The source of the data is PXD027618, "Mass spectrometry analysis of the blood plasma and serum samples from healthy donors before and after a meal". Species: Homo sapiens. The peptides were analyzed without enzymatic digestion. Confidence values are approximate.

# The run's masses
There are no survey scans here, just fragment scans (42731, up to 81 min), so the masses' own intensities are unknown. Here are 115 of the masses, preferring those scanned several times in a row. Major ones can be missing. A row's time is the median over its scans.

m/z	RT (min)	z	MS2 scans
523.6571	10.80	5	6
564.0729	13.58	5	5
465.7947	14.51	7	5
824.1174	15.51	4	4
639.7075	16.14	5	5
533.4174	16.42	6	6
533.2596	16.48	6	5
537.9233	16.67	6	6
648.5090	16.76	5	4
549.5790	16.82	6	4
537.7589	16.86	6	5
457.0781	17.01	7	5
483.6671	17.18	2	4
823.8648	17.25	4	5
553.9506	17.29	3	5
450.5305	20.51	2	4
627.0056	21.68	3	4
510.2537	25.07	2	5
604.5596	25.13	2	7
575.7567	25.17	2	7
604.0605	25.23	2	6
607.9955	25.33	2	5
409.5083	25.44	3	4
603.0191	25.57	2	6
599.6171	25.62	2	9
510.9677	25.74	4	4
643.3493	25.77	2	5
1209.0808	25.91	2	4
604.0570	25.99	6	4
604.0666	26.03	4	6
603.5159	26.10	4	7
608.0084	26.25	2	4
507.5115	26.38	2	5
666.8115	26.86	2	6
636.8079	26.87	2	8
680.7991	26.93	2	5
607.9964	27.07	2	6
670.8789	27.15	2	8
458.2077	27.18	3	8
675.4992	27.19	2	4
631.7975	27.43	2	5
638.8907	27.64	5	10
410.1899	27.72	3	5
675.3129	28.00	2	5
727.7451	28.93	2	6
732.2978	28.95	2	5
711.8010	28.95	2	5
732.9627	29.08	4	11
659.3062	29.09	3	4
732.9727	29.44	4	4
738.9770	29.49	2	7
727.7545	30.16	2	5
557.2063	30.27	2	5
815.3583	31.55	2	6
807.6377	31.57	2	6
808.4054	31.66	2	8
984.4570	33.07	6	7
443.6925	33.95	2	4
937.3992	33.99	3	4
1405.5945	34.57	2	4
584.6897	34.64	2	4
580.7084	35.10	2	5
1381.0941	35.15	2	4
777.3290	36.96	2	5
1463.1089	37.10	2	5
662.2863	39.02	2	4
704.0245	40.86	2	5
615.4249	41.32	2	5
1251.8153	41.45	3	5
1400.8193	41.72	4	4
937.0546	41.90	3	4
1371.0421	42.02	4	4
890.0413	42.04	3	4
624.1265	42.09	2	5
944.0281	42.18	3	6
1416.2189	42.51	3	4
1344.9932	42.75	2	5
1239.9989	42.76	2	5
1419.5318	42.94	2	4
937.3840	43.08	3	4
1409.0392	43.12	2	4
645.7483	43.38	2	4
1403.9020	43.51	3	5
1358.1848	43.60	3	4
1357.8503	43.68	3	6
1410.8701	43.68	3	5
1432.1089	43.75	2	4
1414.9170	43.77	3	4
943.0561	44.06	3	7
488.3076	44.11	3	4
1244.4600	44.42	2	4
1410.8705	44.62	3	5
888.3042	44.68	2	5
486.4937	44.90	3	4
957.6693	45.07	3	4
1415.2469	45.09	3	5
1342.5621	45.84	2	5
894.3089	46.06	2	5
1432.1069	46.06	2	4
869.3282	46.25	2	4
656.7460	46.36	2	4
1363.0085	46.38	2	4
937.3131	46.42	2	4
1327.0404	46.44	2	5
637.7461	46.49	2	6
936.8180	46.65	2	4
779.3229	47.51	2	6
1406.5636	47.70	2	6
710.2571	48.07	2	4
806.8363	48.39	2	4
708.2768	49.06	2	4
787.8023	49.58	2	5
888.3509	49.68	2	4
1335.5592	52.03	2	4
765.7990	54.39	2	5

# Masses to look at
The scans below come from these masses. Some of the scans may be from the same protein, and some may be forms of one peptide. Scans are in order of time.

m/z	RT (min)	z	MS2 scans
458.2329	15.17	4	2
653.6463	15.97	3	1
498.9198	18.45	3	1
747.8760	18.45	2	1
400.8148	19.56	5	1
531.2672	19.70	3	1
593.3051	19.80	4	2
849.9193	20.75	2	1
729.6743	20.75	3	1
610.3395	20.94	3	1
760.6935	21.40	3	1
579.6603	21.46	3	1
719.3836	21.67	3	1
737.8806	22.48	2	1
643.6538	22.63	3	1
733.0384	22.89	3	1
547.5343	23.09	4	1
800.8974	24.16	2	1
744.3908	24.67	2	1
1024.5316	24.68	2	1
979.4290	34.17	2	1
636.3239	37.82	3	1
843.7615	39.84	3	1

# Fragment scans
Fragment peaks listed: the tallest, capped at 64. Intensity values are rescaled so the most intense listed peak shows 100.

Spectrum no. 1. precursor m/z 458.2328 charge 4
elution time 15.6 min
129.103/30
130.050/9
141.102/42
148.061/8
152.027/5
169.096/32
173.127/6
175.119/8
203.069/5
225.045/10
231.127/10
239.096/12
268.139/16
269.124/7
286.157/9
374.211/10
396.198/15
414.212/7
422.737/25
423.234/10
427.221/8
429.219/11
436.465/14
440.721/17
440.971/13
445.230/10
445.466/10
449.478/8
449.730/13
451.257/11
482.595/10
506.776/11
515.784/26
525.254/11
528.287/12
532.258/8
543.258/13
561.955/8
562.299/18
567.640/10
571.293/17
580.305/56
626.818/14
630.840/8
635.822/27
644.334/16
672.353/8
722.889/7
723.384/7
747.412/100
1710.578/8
Leading candidate: ERQEQEEARRKLEE - 90%
From: Src substrate cortactin (CTTN, Q14247)
Ion assignments:
* 130.050 = y(1)-H2O
* 148.061 = y(1)
* 268.139 = b(2)-H2O
* 269.124 = b(2)-NH3
* 396.198 = b(3)-H2O
* 414.212 = b(3)
* 451.257 = y(7)(2+)
* 506.776 = y(8)-H2O(2+)
* 515.784 = y(8)(2+)
* 543.258 = b(4)
* 571.293 = y(9)-H2O(2+)
* 580.305 = y(9)(2+)
* 635.822 = y(10)-NH3(2+)
* 644.334 = y(10)(2+)

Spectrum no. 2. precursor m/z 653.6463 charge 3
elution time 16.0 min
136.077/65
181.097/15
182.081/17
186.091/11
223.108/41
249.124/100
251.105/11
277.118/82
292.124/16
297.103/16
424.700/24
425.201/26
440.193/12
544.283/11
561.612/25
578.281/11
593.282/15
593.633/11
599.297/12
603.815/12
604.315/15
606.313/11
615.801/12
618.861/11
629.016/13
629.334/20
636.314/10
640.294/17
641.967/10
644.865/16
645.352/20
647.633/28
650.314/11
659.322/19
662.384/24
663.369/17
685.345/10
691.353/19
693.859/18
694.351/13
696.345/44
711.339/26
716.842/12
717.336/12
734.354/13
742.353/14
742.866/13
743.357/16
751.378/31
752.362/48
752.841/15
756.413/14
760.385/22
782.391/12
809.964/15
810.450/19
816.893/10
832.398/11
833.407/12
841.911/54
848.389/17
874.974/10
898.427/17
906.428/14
Leading candidate: FEYQGKTEKHASQKDY - 99%
From: Src substrate cortactin (CTTN, Q14247)
Ion assignments:
* 136.077 = imm Y
* 182.081 = y(1)
* 249.124 = a(2)
* 277.118 = b(2)
* 297.103 = y(2)
* 424.700 = y(7)(2+)
* 425.201 = y(3)
* 561.612 = y(14)(3+)
* 615.801 = b(10)-H2O(2+)
* 640.294 = y(5)
* 647.633 = precursor-H2O(3+)
* 659.322 = y(11)-NH3(2+)
* 696.345 = y(12)(2+)
* 711.339 = y(6)
* 751.378 = y(13)-H2O(2+)
* 760.385 = y(13)(2+)
* 833.407 = y(14)-NH3(2+)
* 841.911 = y(14)(2+)
* 848.389 = y(7)
* 906.428 = y(15)(2+)

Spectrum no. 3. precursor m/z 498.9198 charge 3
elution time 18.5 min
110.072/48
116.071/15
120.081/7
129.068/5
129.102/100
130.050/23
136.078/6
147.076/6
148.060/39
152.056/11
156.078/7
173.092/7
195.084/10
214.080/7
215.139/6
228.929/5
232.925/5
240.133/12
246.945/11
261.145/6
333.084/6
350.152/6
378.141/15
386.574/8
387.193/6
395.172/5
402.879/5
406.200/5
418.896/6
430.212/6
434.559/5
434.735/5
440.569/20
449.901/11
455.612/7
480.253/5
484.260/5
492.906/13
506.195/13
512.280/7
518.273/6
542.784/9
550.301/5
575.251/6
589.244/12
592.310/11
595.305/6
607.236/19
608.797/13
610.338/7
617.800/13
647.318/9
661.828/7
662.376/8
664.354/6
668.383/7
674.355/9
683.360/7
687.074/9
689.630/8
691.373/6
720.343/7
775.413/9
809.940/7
Leading candidate: [Gln->pyro-Glu]-QEHQTLKEKELE - 99%
From: Src substrate cortactin (CTTN, Q14247)
Ion assignments:
* 110.072 = imm H
* 130.050 = y(1)-H2O
* 148.060 = y(1)
* 261.145 = y(2)
* 350.152 = a(3)
* 378.141 = b(3)
* 480.253 = internal HQTL
* 492.906 = precursor-H2O(3+)
* 506.195 = b(4)
* 518.273 = y(4)
* 550.301 = y(9)-H2O(2+)
* 589.244 = b(5)-H2O
* 607.236 = b(5)
* 608.797 = b(10)-H2O(2+)
* 617.800 = b(10)(2+)
* 647.318 = y(5)
* 674.355 = b(11)(2+)
* 683.360 = y(11)-H2O(2+)
* 720.343 = b(6)
* 775.413 = y(6)

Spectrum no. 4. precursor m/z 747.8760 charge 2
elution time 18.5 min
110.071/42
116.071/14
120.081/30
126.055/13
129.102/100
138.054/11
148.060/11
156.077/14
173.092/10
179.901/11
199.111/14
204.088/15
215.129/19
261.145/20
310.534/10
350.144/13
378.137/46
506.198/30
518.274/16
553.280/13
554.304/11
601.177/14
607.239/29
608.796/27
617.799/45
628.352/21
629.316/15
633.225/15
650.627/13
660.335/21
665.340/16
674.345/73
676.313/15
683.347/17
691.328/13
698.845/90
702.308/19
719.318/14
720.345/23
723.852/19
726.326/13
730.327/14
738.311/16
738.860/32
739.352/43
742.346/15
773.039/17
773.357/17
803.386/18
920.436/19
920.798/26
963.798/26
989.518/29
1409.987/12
Same neutral mass as scan 3, in a different charge state and at about the same time. The peaks in common include that scan's b(4), b(5), b(6), b(10)(2+), b(11)(2+), y(1), y(2) and y(4).
Leading candidate: [Gln->pyro-Glu]-QEHQTLKEKELE - 99%
From: Src substrate cortactin (CTTN, Q14247)
Ion assignments:
* 110.071 = imm H
* 148.060 = y(1)
* 261.145 = y(2)
* 350.144 = a(3)
* 378.137 = b(3)
* 506.198 = b(4)
* 518.274 = y(4)
* 553.280 = b(9)(2+)
* 607.239 = b(5)
* 608.796 = b(10)-H2O(2+)
* 617.799 = b(10)(2+)
* 629.316 = y(5)-H2O
* 665.340 = b(11)-H2O(2+)
* 674.345 = b(11)(2+)
* 683.347 = y(11)-H2O(2+)
* 702.308 = b(6)-H2O
* 720.345 = b(6)
* 738.860 = precursor-H2O(2+)
* 739.352 = precursor-NH3(2+)

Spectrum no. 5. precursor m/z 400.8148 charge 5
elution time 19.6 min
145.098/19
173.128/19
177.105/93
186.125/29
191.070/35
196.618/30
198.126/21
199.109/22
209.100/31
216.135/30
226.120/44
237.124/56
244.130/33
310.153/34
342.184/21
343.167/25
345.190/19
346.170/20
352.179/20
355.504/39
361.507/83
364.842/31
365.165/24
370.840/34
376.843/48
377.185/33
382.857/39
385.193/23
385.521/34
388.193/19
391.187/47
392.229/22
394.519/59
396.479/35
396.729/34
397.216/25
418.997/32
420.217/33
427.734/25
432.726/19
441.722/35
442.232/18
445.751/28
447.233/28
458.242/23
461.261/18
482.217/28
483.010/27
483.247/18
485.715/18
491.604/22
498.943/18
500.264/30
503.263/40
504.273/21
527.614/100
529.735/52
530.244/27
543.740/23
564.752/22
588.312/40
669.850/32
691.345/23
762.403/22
Leading candidate: SKGFGGKYGIDKDKVDKSA - 99%
From: Src substrate cortactin (CTTN, Q14247)
Ion assignments:
* 198.126 = b(2)-H2O
* 199.109 = b(2)-NH3
* 216.135 = b(2)
* 392.229 = a(4)
* 397.216 = precursor-H2O(5+)
* 420.217 = b(4)
* 432.726 = b(9)-H2O(2+)
* 441.722 = b(9)(2+)
* 445.751 = y(8)(2+)
* 503.263 = y(9)(2+)
* 527.614 = b(15)(3+)
* 588.312 = y(11)(2+)
* 669.850 = y(12)(2+)
* 762.403 = y(7)

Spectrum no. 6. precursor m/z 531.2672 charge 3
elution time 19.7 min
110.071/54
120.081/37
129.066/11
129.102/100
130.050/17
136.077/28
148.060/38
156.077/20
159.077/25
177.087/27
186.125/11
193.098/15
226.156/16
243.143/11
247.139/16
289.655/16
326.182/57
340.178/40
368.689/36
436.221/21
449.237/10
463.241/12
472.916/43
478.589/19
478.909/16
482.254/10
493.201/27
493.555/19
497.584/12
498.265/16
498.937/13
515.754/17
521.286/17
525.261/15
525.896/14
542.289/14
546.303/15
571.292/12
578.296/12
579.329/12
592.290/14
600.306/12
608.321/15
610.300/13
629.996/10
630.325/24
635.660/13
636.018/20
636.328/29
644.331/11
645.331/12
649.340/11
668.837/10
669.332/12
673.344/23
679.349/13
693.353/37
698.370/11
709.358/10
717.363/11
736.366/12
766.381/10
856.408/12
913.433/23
Leading candidate: TGPKASHGYGGKFGVE - 99%
From: Src substrate cortactin (CTTN, Q14247)
Ion assignments:
* 110.071 = imm H
* 120.081 = imm F
* 130.050 = y(1)-H2O
* 136.077 = imm Y
* 148.060 = y(1)
* 159.077 = b(2)
* 243.143 = internal GGK
* 340.178 = b(7)(2+)
* 368.689 = b(8)(2+)
* 497.584 = y(15)(3+)
* 525.261 = precursor-H2O(3+)
* 542.289 = b(6)
* 571.292 = b(12)(2+)
* 636.328 = y(6)
* 668.837 = y(13)(2+)
* 673.344 = b(14)(2+)
* 679.349 = b(7)
* 693.353 = y(7)
* 717.363 = y(14)(2+)
* 736.366 = b(8)
* 856.408 = y(8)
* 913.433 = y(9)

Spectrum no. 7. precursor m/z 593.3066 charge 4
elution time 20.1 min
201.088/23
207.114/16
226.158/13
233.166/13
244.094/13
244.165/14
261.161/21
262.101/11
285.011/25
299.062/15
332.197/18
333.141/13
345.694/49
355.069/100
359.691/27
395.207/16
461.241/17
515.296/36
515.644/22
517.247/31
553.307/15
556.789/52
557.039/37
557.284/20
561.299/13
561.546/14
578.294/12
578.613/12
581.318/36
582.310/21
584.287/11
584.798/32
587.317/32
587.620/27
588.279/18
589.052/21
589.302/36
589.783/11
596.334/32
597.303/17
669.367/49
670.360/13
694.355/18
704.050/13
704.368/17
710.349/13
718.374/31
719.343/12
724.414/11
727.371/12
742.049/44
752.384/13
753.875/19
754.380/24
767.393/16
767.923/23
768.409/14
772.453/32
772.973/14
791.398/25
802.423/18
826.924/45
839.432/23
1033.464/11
Leading candidate: AQRPGAHAEDARGTLPGRVPADQ - 90%
From: Tyrosine-protein phosphatase non-receptor type 18 (PTPN18, Q99952)
Ion assignments:
* 244.094 = y(2)-H2O
* 262.101 = y(2)
* 333.141 = y(3)
* 359.691 = b(7)(2+)
* 395.207 = b(8)(2+)
* 517.247 = b(10)(2+)
* 581.318 = b(6)
* 589.052 = precursor-NH3(4+)
* 589.302 = precursor-NH3(4+) isotope
* 597.303 = y(17)(3+)
* 669.367 = y(13)(2+)
* 718.374 = b(7)
* 742.049 = b(22)(3+)
* 791.398 = y(15)(2+)
* 826.924 = y(16)(2+)
* 839.432 = y(8)
* 1033.464 = b(10)

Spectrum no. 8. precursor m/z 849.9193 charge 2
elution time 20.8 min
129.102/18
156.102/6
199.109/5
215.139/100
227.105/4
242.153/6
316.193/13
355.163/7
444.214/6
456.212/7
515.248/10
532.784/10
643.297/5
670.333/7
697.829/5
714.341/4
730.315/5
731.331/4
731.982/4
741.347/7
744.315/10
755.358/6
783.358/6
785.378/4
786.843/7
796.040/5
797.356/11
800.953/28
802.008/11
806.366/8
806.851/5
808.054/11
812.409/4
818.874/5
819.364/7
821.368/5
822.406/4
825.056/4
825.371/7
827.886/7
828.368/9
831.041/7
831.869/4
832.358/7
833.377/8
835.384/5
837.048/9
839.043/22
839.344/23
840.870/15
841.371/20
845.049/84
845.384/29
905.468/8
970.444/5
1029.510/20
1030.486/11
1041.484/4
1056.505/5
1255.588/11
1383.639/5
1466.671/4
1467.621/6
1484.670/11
Leading candidate: SDLQAQSKGNPEQTPV - 90%
From: Vitronectin (VTN, P04004)
Ion assignments:
* 215.139 = y(2)
* 316.193 = y(3)
* 355.163 = internal PEQ
* 444.214 = b(4)
* 515.248 = b(5)
* 643.297 = b(6)
* 670.333 = y(6)
* 1029.510 = b(10)
* 1255.588 = b(12)
* 1383.639 = b(13)
* 1466.671 = b(14)-H2O
* 1484.670 = b(14)

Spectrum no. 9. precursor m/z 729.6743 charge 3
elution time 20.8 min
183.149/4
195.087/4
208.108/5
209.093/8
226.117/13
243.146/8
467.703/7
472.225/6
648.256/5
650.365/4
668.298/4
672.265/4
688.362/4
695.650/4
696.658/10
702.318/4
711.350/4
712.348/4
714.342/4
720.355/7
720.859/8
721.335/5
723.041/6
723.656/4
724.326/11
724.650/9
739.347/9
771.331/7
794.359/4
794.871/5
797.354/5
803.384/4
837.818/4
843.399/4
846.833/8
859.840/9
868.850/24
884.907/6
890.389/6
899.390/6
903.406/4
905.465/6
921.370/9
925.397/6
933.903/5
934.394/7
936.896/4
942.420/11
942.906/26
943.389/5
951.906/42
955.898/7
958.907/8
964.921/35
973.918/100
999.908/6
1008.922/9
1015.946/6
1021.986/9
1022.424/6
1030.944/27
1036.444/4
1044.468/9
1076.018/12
Leading candidate: VGFDYQGKTEKHESQRDY - 90%
From: Src substrate cortactin (CTTN, Q14247)
Ion assignments:
* 467.703 = y(7)(2+)
* 668.298 = y(5)
* 702.318 = y(11)-NH3(2+)
* 723.656 = precursor-H2O(3+)
* 739.347 = y(12)(2+)
* 794.359 = y(13)-H2O(2+)
* 794.871 = b(14)-H2O(2+)
* 797.354 = y(6)
* 803.384 = y(13)(2+)
* 884.907 = y(14)(2+)
* 933.903 = y(15)-NH3(2+)
* 934.394 = y(7)
* 942.420 = y(15)(2+)
* 1015.946 = y(16)(2+)
* 1044.468 = y(17)(2+)

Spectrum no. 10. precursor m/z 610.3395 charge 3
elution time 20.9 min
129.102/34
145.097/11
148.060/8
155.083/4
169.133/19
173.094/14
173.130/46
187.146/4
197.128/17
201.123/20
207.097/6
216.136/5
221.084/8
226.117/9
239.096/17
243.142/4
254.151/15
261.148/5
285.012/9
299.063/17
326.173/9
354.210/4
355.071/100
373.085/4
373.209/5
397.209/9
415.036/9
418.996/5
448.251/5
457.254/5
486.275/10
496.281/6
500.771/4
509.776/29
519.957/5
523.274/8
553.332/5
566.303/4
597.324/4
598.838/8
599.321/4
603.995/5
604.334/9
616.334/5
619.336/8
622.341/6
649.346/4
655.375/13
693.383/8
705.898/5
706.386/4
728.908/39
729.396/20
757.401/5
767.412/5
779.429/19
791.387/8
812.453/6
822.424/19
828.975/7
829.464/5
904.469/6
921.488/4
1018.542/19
Leading candidate: ATVTPQKAKLGDTKELE - 99%
From: Regulator of cell cycle RGCC (RGCC, Q9H4X1)
Ion assignments:
* 145.097 = a(2)
* 148.060 = y(1)
* 155.083 = b(2)-H2O
* 173.094 = b(2)
* 254.151 = b(3)-H2O
* 261.148 = y(2)
* 373.209 = b(4)
* 519.957 = y(14)(3+)
* 597.324 = b(12)-NH3(2+)
* 604.334 = precursor-H2O(3+)
* 619.336 = y(5)
* 728.908 = y(13)(2+)
* 779.429 = y(14)(2+)
* 791.387 = y(7)
* 828.975 = y(15)(2+)
* 904.469 = y(8)

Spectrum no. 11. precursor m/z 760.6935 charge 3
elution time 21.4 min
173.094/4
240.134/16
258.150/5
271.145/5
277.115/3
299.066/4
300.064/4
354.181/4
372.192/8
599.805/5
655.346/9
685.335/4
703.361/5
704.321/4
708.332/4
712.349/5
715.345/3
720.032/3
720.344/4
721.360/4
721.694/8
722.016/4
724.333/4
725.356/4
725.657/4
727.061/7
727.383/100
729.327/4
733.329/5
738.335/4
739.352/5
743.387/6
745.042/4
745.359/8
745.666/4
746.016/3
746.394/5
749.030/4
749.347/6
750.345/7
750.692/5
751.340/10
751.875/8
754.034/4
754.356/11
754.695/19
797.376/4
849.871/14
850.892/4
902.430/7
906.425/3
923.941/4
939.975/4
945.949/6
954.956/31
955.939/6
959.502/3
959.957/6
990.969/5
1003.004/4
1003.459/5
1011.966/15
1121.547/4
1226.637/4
Leading candidate: no reliable match

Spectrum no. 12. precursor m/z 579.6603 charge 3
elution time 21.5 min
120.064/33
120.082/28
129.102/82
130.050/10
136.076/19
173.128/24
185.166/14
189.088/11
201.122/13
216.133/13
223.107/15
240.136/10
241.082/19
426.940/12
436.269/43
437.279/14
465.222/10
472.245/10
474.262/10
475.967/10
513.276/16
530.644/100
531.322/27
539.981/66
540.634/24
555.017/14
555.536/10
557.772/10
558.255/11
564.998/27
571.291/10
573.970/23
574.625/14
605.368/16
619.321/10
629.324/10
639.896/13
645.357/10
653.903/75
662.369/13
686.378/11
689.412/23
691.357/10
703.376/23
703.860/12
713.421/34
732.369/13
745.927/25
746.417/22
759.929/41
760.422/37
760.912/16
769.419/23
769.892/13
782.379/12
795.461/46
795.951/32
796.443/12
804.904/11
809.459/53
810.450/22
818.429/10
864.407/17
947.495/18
Leading candidate: [Gln->pyro-Glu]-QEAPGLREKRKELVT - 85%
From: Pleckstrin homology domain-containing family O member 2 (PLEKHO2, Q8TD55)
Ion assignments:
* 120.064 = y(1)
* 201.122 = y(2)-H2O
* 241.082 = b(2)
* 437.279 = y(7)(2+)
* 703.376 = b(12)(2+)
* 713.421 = y(12)(2+)
* 759.929 = b(13)(2+)
* 809.459 = b(14)(2+)
* 864.407 = b(8)

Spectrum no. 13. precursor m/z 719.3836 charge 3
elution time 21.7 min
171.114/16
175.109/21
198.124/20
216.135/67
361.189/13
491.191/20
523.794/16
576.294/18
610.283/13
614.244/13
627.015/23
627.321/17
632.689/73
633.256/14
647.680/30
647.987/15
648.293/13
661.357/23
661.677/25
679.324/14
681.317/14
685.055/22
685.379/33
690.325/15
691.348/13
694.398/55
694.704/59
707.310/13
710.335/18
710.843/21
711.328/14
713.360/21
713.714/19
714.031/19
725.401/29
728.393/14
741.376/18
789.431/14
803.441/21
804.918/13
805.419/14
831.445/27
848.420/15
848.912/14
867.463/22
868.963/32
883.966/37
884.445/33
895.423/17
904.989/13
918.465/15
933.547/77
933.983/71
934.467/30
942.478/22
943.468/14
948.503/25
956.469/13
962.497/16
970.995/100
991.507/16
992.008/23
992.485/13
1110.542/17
Leading candidate: SKGFGGKYGIDKDKVDKSAVG - 90%
From: Src substrate cortactin (CTTN, Q14247)
Ion assignments:
* 175.109 = y(2)
* 198.124 = b(2)-H2O
* 216.135 = b(2)
* 523.794 = y(10)(2+)
* 576.294 = y(6)
* 713.360 = precursor-H2O(3+)
* 713.714 = precursor-NH3(3+)
* 741.376 = b(14)(2+)
* 803.441 = y(15)-NH3(2+)
* 831.445 = y(16)-H2O(2+)
* 848.420 = b(16)(2+)
* 868.963 = y(17)(2+)
* 918.465 = y(9)
* 933.983 = y(18)-NH3(2+)
* 942.478 = y(18)(2+)
* 962.497 = y(19)-NH3(2+)
* 970.995 = y(19)(2+)
* 991.507 = b(19)(2+)
* 992.008 = b(19)(2+) isotope
* 1110.542 = b(11)

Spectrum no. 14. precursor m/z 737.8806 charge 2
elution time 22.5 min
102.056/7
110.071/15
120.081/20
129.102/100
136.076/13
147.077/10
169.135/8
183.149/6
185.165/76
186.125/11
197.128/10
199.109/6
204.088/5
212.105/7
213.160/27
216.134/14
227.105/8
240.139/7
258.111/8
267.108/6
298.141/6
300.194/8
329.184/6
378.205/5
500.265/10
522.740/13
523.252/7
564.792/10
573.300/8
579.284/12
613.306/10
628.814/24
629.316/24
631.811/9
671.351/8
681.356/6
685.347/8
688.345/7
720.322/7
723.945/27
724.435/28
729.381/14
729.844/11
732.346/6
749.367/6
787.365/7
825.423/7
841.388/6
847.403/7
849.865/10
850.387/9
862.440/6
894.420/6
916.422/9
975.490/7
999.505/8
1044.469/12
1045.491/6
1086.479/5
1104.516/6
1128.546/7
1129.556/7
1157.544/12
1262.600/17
Leading candidate: VISAEKAYHEQLS - 99%
From: Tubulin alpha-1A chain (TUBA1A, Q71U36) (or a close relative)
Ion assignments:
* 102.056 = imm E
* 110.071 = imm H
* 136.076 = imm Y
* 185.165 = a(2)
* 213.160 = b(2)
* 300.194 = b(3)
* 329.184 = y(3)-H2O
* 500.265 = b(5)
* 564.792 = b(10)(2+)
* 579.284 = y(10)-H2O(2+)
* 628.814 = b(11)(2+)
* 629.316 = b(11)(2+) isotope
* 631.811 = y(11)(2+)
* 685.347 = b(12)(2+)
* 688.345 = y(12)(2+)
* 729.381 = precursor-NH3(2+)
* 847.403 = y(7)
* 975.490 = y(8)
* 1104.516 = y(9)
* 1157.544 = y(10)-H2O
* 1262.600 = y(11)

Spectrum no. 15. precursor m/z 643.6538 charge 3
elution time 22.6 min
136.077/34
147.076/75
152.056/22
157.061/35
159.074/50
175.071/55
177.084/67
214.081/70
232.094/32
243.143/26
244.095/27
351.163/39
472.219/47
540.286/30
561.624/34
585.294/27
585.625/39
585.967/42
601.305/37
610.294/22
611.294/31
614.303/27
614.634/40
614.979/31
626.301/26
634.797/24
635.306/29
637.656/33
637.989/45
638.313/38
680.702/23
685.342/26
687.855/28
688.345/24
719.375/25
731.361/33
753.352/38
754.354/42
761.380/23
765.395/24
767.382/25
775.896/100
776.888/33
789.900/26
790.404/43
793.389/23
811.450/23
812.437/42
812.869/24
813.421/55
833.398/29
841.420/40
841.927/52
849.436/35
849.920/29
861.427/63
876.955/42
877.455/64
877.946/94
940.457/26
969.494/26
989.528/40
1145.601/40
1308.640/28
Leading candidate: SSGFGGKYGVQADRVDKSA - 99%
From: Src substrate cortactin (CTTN, Q14247)
Ion assignments:
* 136.077 = imm Y
* 147.076 = a(2)
* 157.061 = b(2)-H2O
* 159.074 = y(2)-H2O
* 175.071 = b(2)
* 177.084 = y(2)
* 214.081 = b(3)-H2O
* 232.094 = b(3)
* 243.143 = internal GGK
* 637.656 = precursor-H2O(3+)
* 637.989 = precursor-NH3(3+)
* 767.382 = y(15)-NH3(2+)
* 775.896 = y(15)(2+)
* 790.404 = y(7)
* 849.436 = y(16)(2+)
* 861.427 = y(8)
* 877.946 = y(17)(2+)
* 940.457 = b(10)
* 1145.601 = y(11)
* 1308.640 = y(12)

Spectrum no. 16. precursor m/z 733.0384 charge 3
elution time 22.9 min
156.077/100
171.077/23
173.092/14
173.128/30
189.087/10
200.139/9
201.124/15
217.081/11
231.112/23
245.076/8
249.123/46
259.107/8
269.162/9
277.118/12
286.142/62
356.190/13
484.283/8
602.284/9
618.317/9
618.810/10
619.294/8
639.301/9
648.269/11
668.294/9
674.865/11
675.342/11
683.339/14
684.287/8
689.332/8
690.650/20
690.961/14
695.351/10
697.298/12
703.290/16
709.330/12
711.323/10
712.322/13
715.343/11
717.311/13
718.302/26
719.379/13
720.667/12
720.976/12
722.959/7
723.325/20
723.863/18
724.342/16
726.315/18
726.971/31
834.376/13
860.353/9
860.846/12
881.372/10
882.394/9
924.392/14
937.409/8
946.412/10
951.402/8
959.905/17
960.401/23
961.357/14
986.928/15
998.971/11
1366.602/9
Leading candidate: IGDERGGHSAVRKNSAYSHR - 45%
From: StAR-related lipid transfer protein 9 (STARD9, Q9P2P6), if the peptide is right
Ion assignments:
* 286.142 = b(3)
* 618.317 = b(12)(2+)
* 668.294 = b(7)-NH3
* 834.376 = y(7)

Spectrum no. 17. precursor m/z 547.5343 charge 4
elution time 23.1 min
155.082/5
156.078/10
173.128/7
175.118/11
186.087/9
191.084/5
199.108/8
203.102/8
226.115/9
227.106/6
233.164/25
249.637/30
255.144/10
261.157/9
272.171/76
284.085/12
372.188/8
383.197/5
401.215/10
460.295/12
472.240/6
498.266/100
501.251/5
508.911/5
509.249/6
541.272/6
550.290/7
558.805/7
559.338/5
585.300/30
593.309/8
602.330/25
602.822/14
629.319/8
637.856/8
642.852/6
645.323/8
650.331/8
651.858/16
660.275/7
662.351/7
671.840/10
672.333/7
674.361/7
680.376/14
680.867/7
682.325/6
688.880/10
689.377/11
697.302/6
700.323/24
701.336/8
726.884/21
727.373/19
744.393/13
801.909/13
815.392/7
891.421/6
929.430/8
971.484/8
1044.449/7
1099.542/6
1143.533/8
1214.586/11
Leading candidate: FLKAVDTNRASVGQDSPEPR - 99%
From: Plexin domain-containing protein 2 (PLXDC2, Q6UX71)
Ion assignments:
* 175.118 = y(1)
* 186.087 = internal GQ
* 233.164 = a(2)
* 249.637 = y(4)(2+)
* 255.144 = y(2)-NH3
* 261.157 = b(2)
* 272.171 = y(2)
* 372.188 = internal SVGQ
* 383.197 = y(3)-H2O
* 401.215 = y(3)
* 460.295 = b(4)
* 498.266 = y(4)
* 550.290 = b(10)-NH3(2+)
* 558.805 = b(10)(2+)
* 585.300 = y(5)
* 602.330 = b(11)(2+)
* 642.852 = b(12)-H2O(2+)
* 651.858 = b(12)(2+)
* 680.376 = b(13)(2+)
* 682.325 = y(6)-H2O
* 700.323 = y(6)
* 744.393 = b(14)(2+)
* 801.909 = b(15)(2+)
* 891.421 = y(17)-NH3(2+)

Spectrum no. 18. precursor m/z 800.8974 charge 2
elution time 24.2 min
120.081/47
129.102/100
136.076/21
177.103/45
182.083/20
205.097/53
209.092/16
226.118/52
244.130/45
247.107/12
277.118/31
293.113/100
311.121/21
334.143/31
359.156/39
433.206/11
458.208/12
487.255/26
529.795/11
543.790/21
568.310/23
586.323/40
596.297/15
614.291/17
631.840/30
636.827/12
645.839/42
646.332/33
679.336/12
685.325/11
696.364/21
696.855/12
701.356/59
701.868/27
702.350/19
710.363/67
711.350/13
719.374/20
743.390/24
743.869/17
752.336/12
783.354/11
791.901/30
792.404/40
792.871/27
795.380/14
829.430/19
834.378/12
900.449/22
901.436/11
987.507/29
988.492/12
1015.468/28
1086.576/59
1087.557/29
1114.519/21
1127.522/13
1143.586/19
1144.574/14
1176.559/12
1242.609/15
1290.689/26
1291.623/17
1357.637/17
Leading candidate: DKDKVDKSAVGFEY - 99%
From: Src substrate cortactin (CTTN, Q14247)
Ion assignments:
* 120.081 = imm F
* 136.076 = imm Y
* 177.103 = internal GF-CO
* 182.083 = y(1)
* 205.097 = internal GF
* 226.118 = b(2)-H2O
* 244.130 = b(2)
* 277.118 = internal FE
* 293.113 = y(2)-H2O
* 311.121 = y(2)
* 334.143 = internal GFE
* 359.156 = b(3)
* 433.206 = internal VGFE
* 487.255 = b(4)
* 543.790 = b(10)(2+)
* 568.310 = b(5)-H2O
* 586.323 = b(5)
* 614.291 = y(5)
* 636.827 = b(12)-H2O(2+)
* 645.839 = b(12)(2+)
* 679.336 = y(12)(2+)
* 685.325 = y(6)
* 701.356 = b(6)
* 710.363 = b(13)(2+)
* 743.390 = y(13)(2+)
* 791.901 = precursor-H2O(2+)
* 792.404 = precursor-H2O(2+) isotope
* 829.430 = b(7)
* 900.449 = y(8)
* 987.507 = b(9)
* 1015.468 = y(9)
* 1086.576 = b(10)
* 1143.586 = b(11)
* 1290.689 = b(12)
* 1357.637 = y(12)

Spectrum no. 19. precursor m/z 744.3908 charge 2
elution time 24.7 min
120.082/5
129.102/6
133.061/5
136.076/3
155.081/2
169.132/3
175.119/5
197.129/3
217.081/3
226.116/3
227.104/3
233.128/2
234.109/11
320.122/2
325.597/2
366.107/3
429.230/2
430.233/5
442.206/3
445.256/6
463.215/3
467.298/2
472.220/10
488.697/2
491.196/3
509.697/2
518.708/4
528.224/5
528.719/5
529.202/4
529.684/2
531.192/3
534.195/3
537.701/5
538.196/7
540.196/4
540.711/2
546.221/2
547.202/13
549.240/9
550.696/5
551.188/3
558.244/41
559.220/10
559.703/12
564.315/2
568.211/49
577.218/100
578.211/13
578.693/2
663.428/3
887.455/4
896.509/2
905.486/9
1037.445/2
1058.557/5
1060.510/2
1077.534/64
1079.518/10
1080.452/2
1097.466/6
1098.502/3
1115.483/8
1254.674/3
Leading candidate: YPETTPKGLAPVTN - 90%
From: Inositol 1,4,5-triphosphate receptor associated 1 (IRAG1, Q9Y6F6)
Ion assignments:
* 133.061 = y(1)
* 136.076 = imm Y
* 217.081 = y(2)-NH3
* 233.128 = a(2)
* 234.109 = y(2)
* 430.233 = y(4)
* 1058.557 = b(10)
* 1254.674 = b(12)

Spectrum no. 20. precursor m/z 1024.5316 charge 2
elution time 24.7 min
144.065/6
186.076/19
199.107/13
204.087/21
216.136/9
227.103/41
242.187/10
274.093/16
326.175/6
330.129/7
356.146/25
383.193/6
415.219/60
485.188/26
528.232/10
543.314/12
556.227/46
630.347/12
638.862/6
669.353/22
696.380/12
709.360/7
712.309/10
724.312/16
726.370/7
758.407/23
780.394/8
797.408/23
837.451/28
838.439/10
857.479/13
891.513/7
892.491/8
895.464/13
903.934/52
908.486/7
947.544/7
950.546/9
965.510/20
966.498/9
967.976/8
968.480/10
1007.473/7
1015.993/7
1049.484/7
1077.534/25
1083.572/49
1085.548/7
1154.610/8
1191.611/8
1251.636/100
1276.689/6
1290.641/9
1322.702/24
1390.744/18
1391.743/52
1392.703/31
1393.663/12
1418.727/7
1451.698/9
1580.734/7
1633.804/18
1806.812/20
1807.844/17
Leading candidate: LKPEEEAPAPEVGASKPEGI - 99%
From: Vitronectin (VTN, P04004)
Ion assignments:
* 242.187 = b(2)
* 326.175 = internal PEV
* 330.129 = internal EEA
* 356.146 = internal PEE
* 383.193 = internal PEVG
* 415.219 = y(4)
* 485.188 = internal PEEE
* 543.314 = y(5)
* 556.227 = internal PEEEA
* 630.347 = y(6)
* 726.370 = b(6)
* 758.407 = y(8)
* 797.408 = b(7)
* 857.479 = y(9)
* 903.934 = y(18)(2+)
* 965.510 = b(9)
* 967.976 = y(19)(2+)
* 968.480 = y(19)(2+) isotope
* 1083.572 = y(11)
* 1154.610 = y(12)
* 1191.611 = b(11)
* 1290.641 = b(12)
* 1322.702 = y(14)
* 1418.727 = b(14)

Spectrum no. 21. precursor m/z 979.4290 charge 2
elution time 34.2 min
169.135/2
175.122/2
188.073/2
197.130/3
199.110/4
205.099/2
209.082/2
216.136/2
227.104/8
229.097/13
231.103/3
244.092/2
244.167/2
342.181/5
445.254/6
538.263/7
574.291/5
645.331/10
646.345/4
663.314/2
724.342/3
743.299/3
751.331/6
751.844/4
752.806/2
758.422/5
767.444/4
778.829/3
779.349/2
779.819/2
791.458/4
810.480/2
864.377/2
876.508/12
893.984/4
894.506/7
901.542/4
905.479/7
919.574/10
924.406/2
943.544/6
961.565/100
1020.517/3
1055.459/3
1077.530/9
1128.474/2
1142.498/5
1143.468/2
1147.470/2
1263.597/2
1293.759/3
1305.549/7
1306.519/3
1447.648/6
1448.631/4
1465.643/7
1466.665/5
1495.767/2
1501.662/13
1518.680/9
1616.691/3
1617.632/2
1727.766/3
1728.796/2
Leading candidate: TEPEPVYSMEAADYREA - 90%
From: Src substrate cortactin (CTTN, Q14247)
Ion assignments:
* 538.263 = y(4)
* 751.331 = y(13)(2+)
* 864.377 = y(15)(2+)
* 924.406 = y(8)
* 1055.459 = y(9)
* 1142.498 = y(10)
* 1305.549 = b(12)
* 1501.662 = y(13)
* 1727.766 = y(15)

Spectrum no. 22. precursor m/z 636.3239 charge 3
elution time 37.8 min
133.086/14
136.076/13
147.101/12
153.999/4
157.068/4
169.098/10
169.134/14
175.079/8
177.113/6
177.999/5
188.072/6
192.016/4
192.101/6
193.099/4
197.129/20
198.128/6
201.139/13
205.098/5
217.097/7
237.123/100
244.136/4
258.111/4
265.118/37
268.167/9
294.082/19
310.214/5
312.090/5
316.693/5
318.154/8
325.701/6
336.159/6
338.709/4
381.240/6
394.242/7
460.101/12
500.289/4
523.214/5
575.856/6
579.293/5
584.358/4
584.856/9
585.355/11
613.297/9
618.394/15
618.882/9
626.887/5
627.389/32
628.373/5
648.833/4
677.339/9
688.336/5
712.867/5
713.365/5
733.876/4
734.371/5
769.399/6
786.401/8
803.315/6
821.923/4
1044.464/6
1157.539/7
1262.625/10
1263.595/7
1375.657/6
Leading candidate: TYAPVISAEKAYHEQLS - 90%
From: Tubulin alpha-1A chain (TUBA1A, Q71U36) (or a close relative)
Ion assignments:
* 136.076 = imm Y
* 237.123 = a(2)
* 265.118 = b(2)
* 268.167 = internal APV
* 310.214 = internal PVI
* 336.159 = b(3)
* 579.293 = y(10)-H2O(2+)
* 613.297 = y(5)
* 688.336 = y(12)(2+)
* 786.401 = y(14)(2+)
* 821.923 = y(15)(2+)
* 1157.539 = y(10)-H2O
* 1262.625 = y(11)

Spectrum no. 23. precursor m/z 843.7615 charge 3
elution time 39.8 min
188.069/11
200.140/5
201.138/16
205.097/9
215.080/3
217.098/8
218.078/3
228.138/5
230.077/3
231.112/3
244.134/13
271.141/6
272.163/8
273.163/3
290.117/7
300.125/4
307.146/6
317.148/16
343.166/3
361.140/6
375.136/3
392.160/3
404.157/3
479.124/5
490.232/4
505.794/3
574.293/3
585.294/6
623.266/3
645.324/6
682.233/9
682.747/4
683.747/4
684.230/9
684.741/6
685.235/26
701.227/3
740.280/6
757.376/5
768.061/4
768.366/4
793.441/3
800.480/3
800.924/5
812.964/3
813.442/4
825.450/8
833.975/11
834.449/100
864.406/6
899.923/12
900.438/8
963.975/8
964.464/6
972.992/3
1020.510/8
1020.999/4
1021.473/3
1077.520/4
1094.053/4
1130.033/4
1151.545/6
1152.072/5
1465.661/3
Leading candidate: NLDFLKAVDTNRASVGQDSPEPR - 90%
From: Plexin domain-containing protein 2 (PLXDC2, Q6UX71)
Ion assignments:
* 200.140 = a(2)
* 228.138 = b(2)
* 343.166 = b(3)
* 490.232 = b(4)
* 585.294 = y(5)
* 757.376 = y(14)(2+)
* 864.406 = y(16)(2+)
* 899.923 = y(17)(2+)
* 963.975 = y(18)(2+)
* 964.464 = b(18)-NH3(2+)
* 972.992 = b(18)(2+)
* 1020.510 = y(19)(2+)
* 1094.053 = y(20)(2+)
* 1151.545 = y(21)(2+)

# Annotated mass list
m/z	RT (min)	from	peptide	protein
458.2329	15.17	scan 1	ERQEQEEARRKLEE	CTTN
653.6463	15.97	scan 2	FEYQGKTEKHASQKDY	CTTN
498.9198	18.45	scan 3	[Gln->pyro-Glu]-QEHQTLKEKELE	CTTN
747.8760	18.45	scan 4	[Gln->pyro-Glu]-QEHQTLKEKELE	CTTN
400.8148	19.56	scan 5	SKGFGGKYGIDKDKVDKSA	CTTN
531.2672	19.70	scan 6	TGPKASHGYGGKFGVE	CTTN
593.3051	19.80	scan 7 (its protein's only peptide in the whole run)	AQRPGAHAEDARGTLPGRVPADQ	PTPN18 (rests on one peptide)
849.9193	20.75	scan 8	SDLQAQSKGNPEQTPV	VTN
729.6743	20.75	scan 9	VGFDYQGKTEKHESQRDY	CTTN
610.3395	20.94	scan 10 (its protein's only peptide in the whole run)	ATVTPQKAKLGDTKELE	RGCC (rests on one peptide)
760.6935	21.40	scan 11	no label	-
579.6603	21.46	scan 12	[Gln->pyro-Glu]-QEAPGLREKRKELVT	PLEKHO2
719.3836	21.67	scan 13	SKGFGGKYGIDKDKVDKSAVG	CTTN
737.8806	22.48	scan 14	VISAEKAYHEQLS	TUBA1A (or a close relative)
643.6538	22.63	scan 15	SSGFGGKYGVQADRVDKSA	CTTN
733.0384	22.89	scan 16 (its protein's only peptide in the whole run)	IGDERGGHSAVRKNSAYSHR (only a guess)	STARD9, if the peptide is right (rests on one peptide)
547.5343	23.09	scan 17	FLKAVDTNRASVGQDSPEPR	PLXDC2
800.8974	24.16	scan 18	DKDKVDKSAVGFEY	CTTN
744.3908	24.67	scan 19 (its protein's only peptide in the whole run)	YPETTPKGLAPVTN	IRAG1 (rests on one peptide)
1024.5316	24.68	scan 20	LKPEEEAPAPEVGASKPEGI	VTN
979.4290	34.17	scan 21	TEPEPVYSMEAADYREA	CTTN
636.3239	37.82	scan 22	TYAPVISAEKAYHEQLS	TUBA1A (or a close relative)
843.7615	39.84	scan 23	NLDFLKAVDTNRASVGQDSPEPR	PLXDC2

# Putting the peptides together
- Scans 1, 2, 3, 4, 5, 6, 9, 13, 15, 18 and 21: 10 peptides of Src substrate cortactin (CTTN, Q14247). These scans cover residues 64-91, 139-215, 380-393 and 440-456 of its 550 residues.
- Scans 8 and 20: 2 peptides of Vitronectin (VTN, P04004). These scans cover residues 100-135 of its 478 residues.
- Scans 14 and 22: 2 peptides of Tubulin alpha-1A chain (TUBA1A, Q71U36). These scans cover residues 271-287 of its 451 residues. Each could also come from a close relative.
- Scans 17 and 23: 2 peptides of Plexin domain-containing protein 2 (PLXDC2, Q6UX71). These scans cover residues 68-90 of its 529 residues.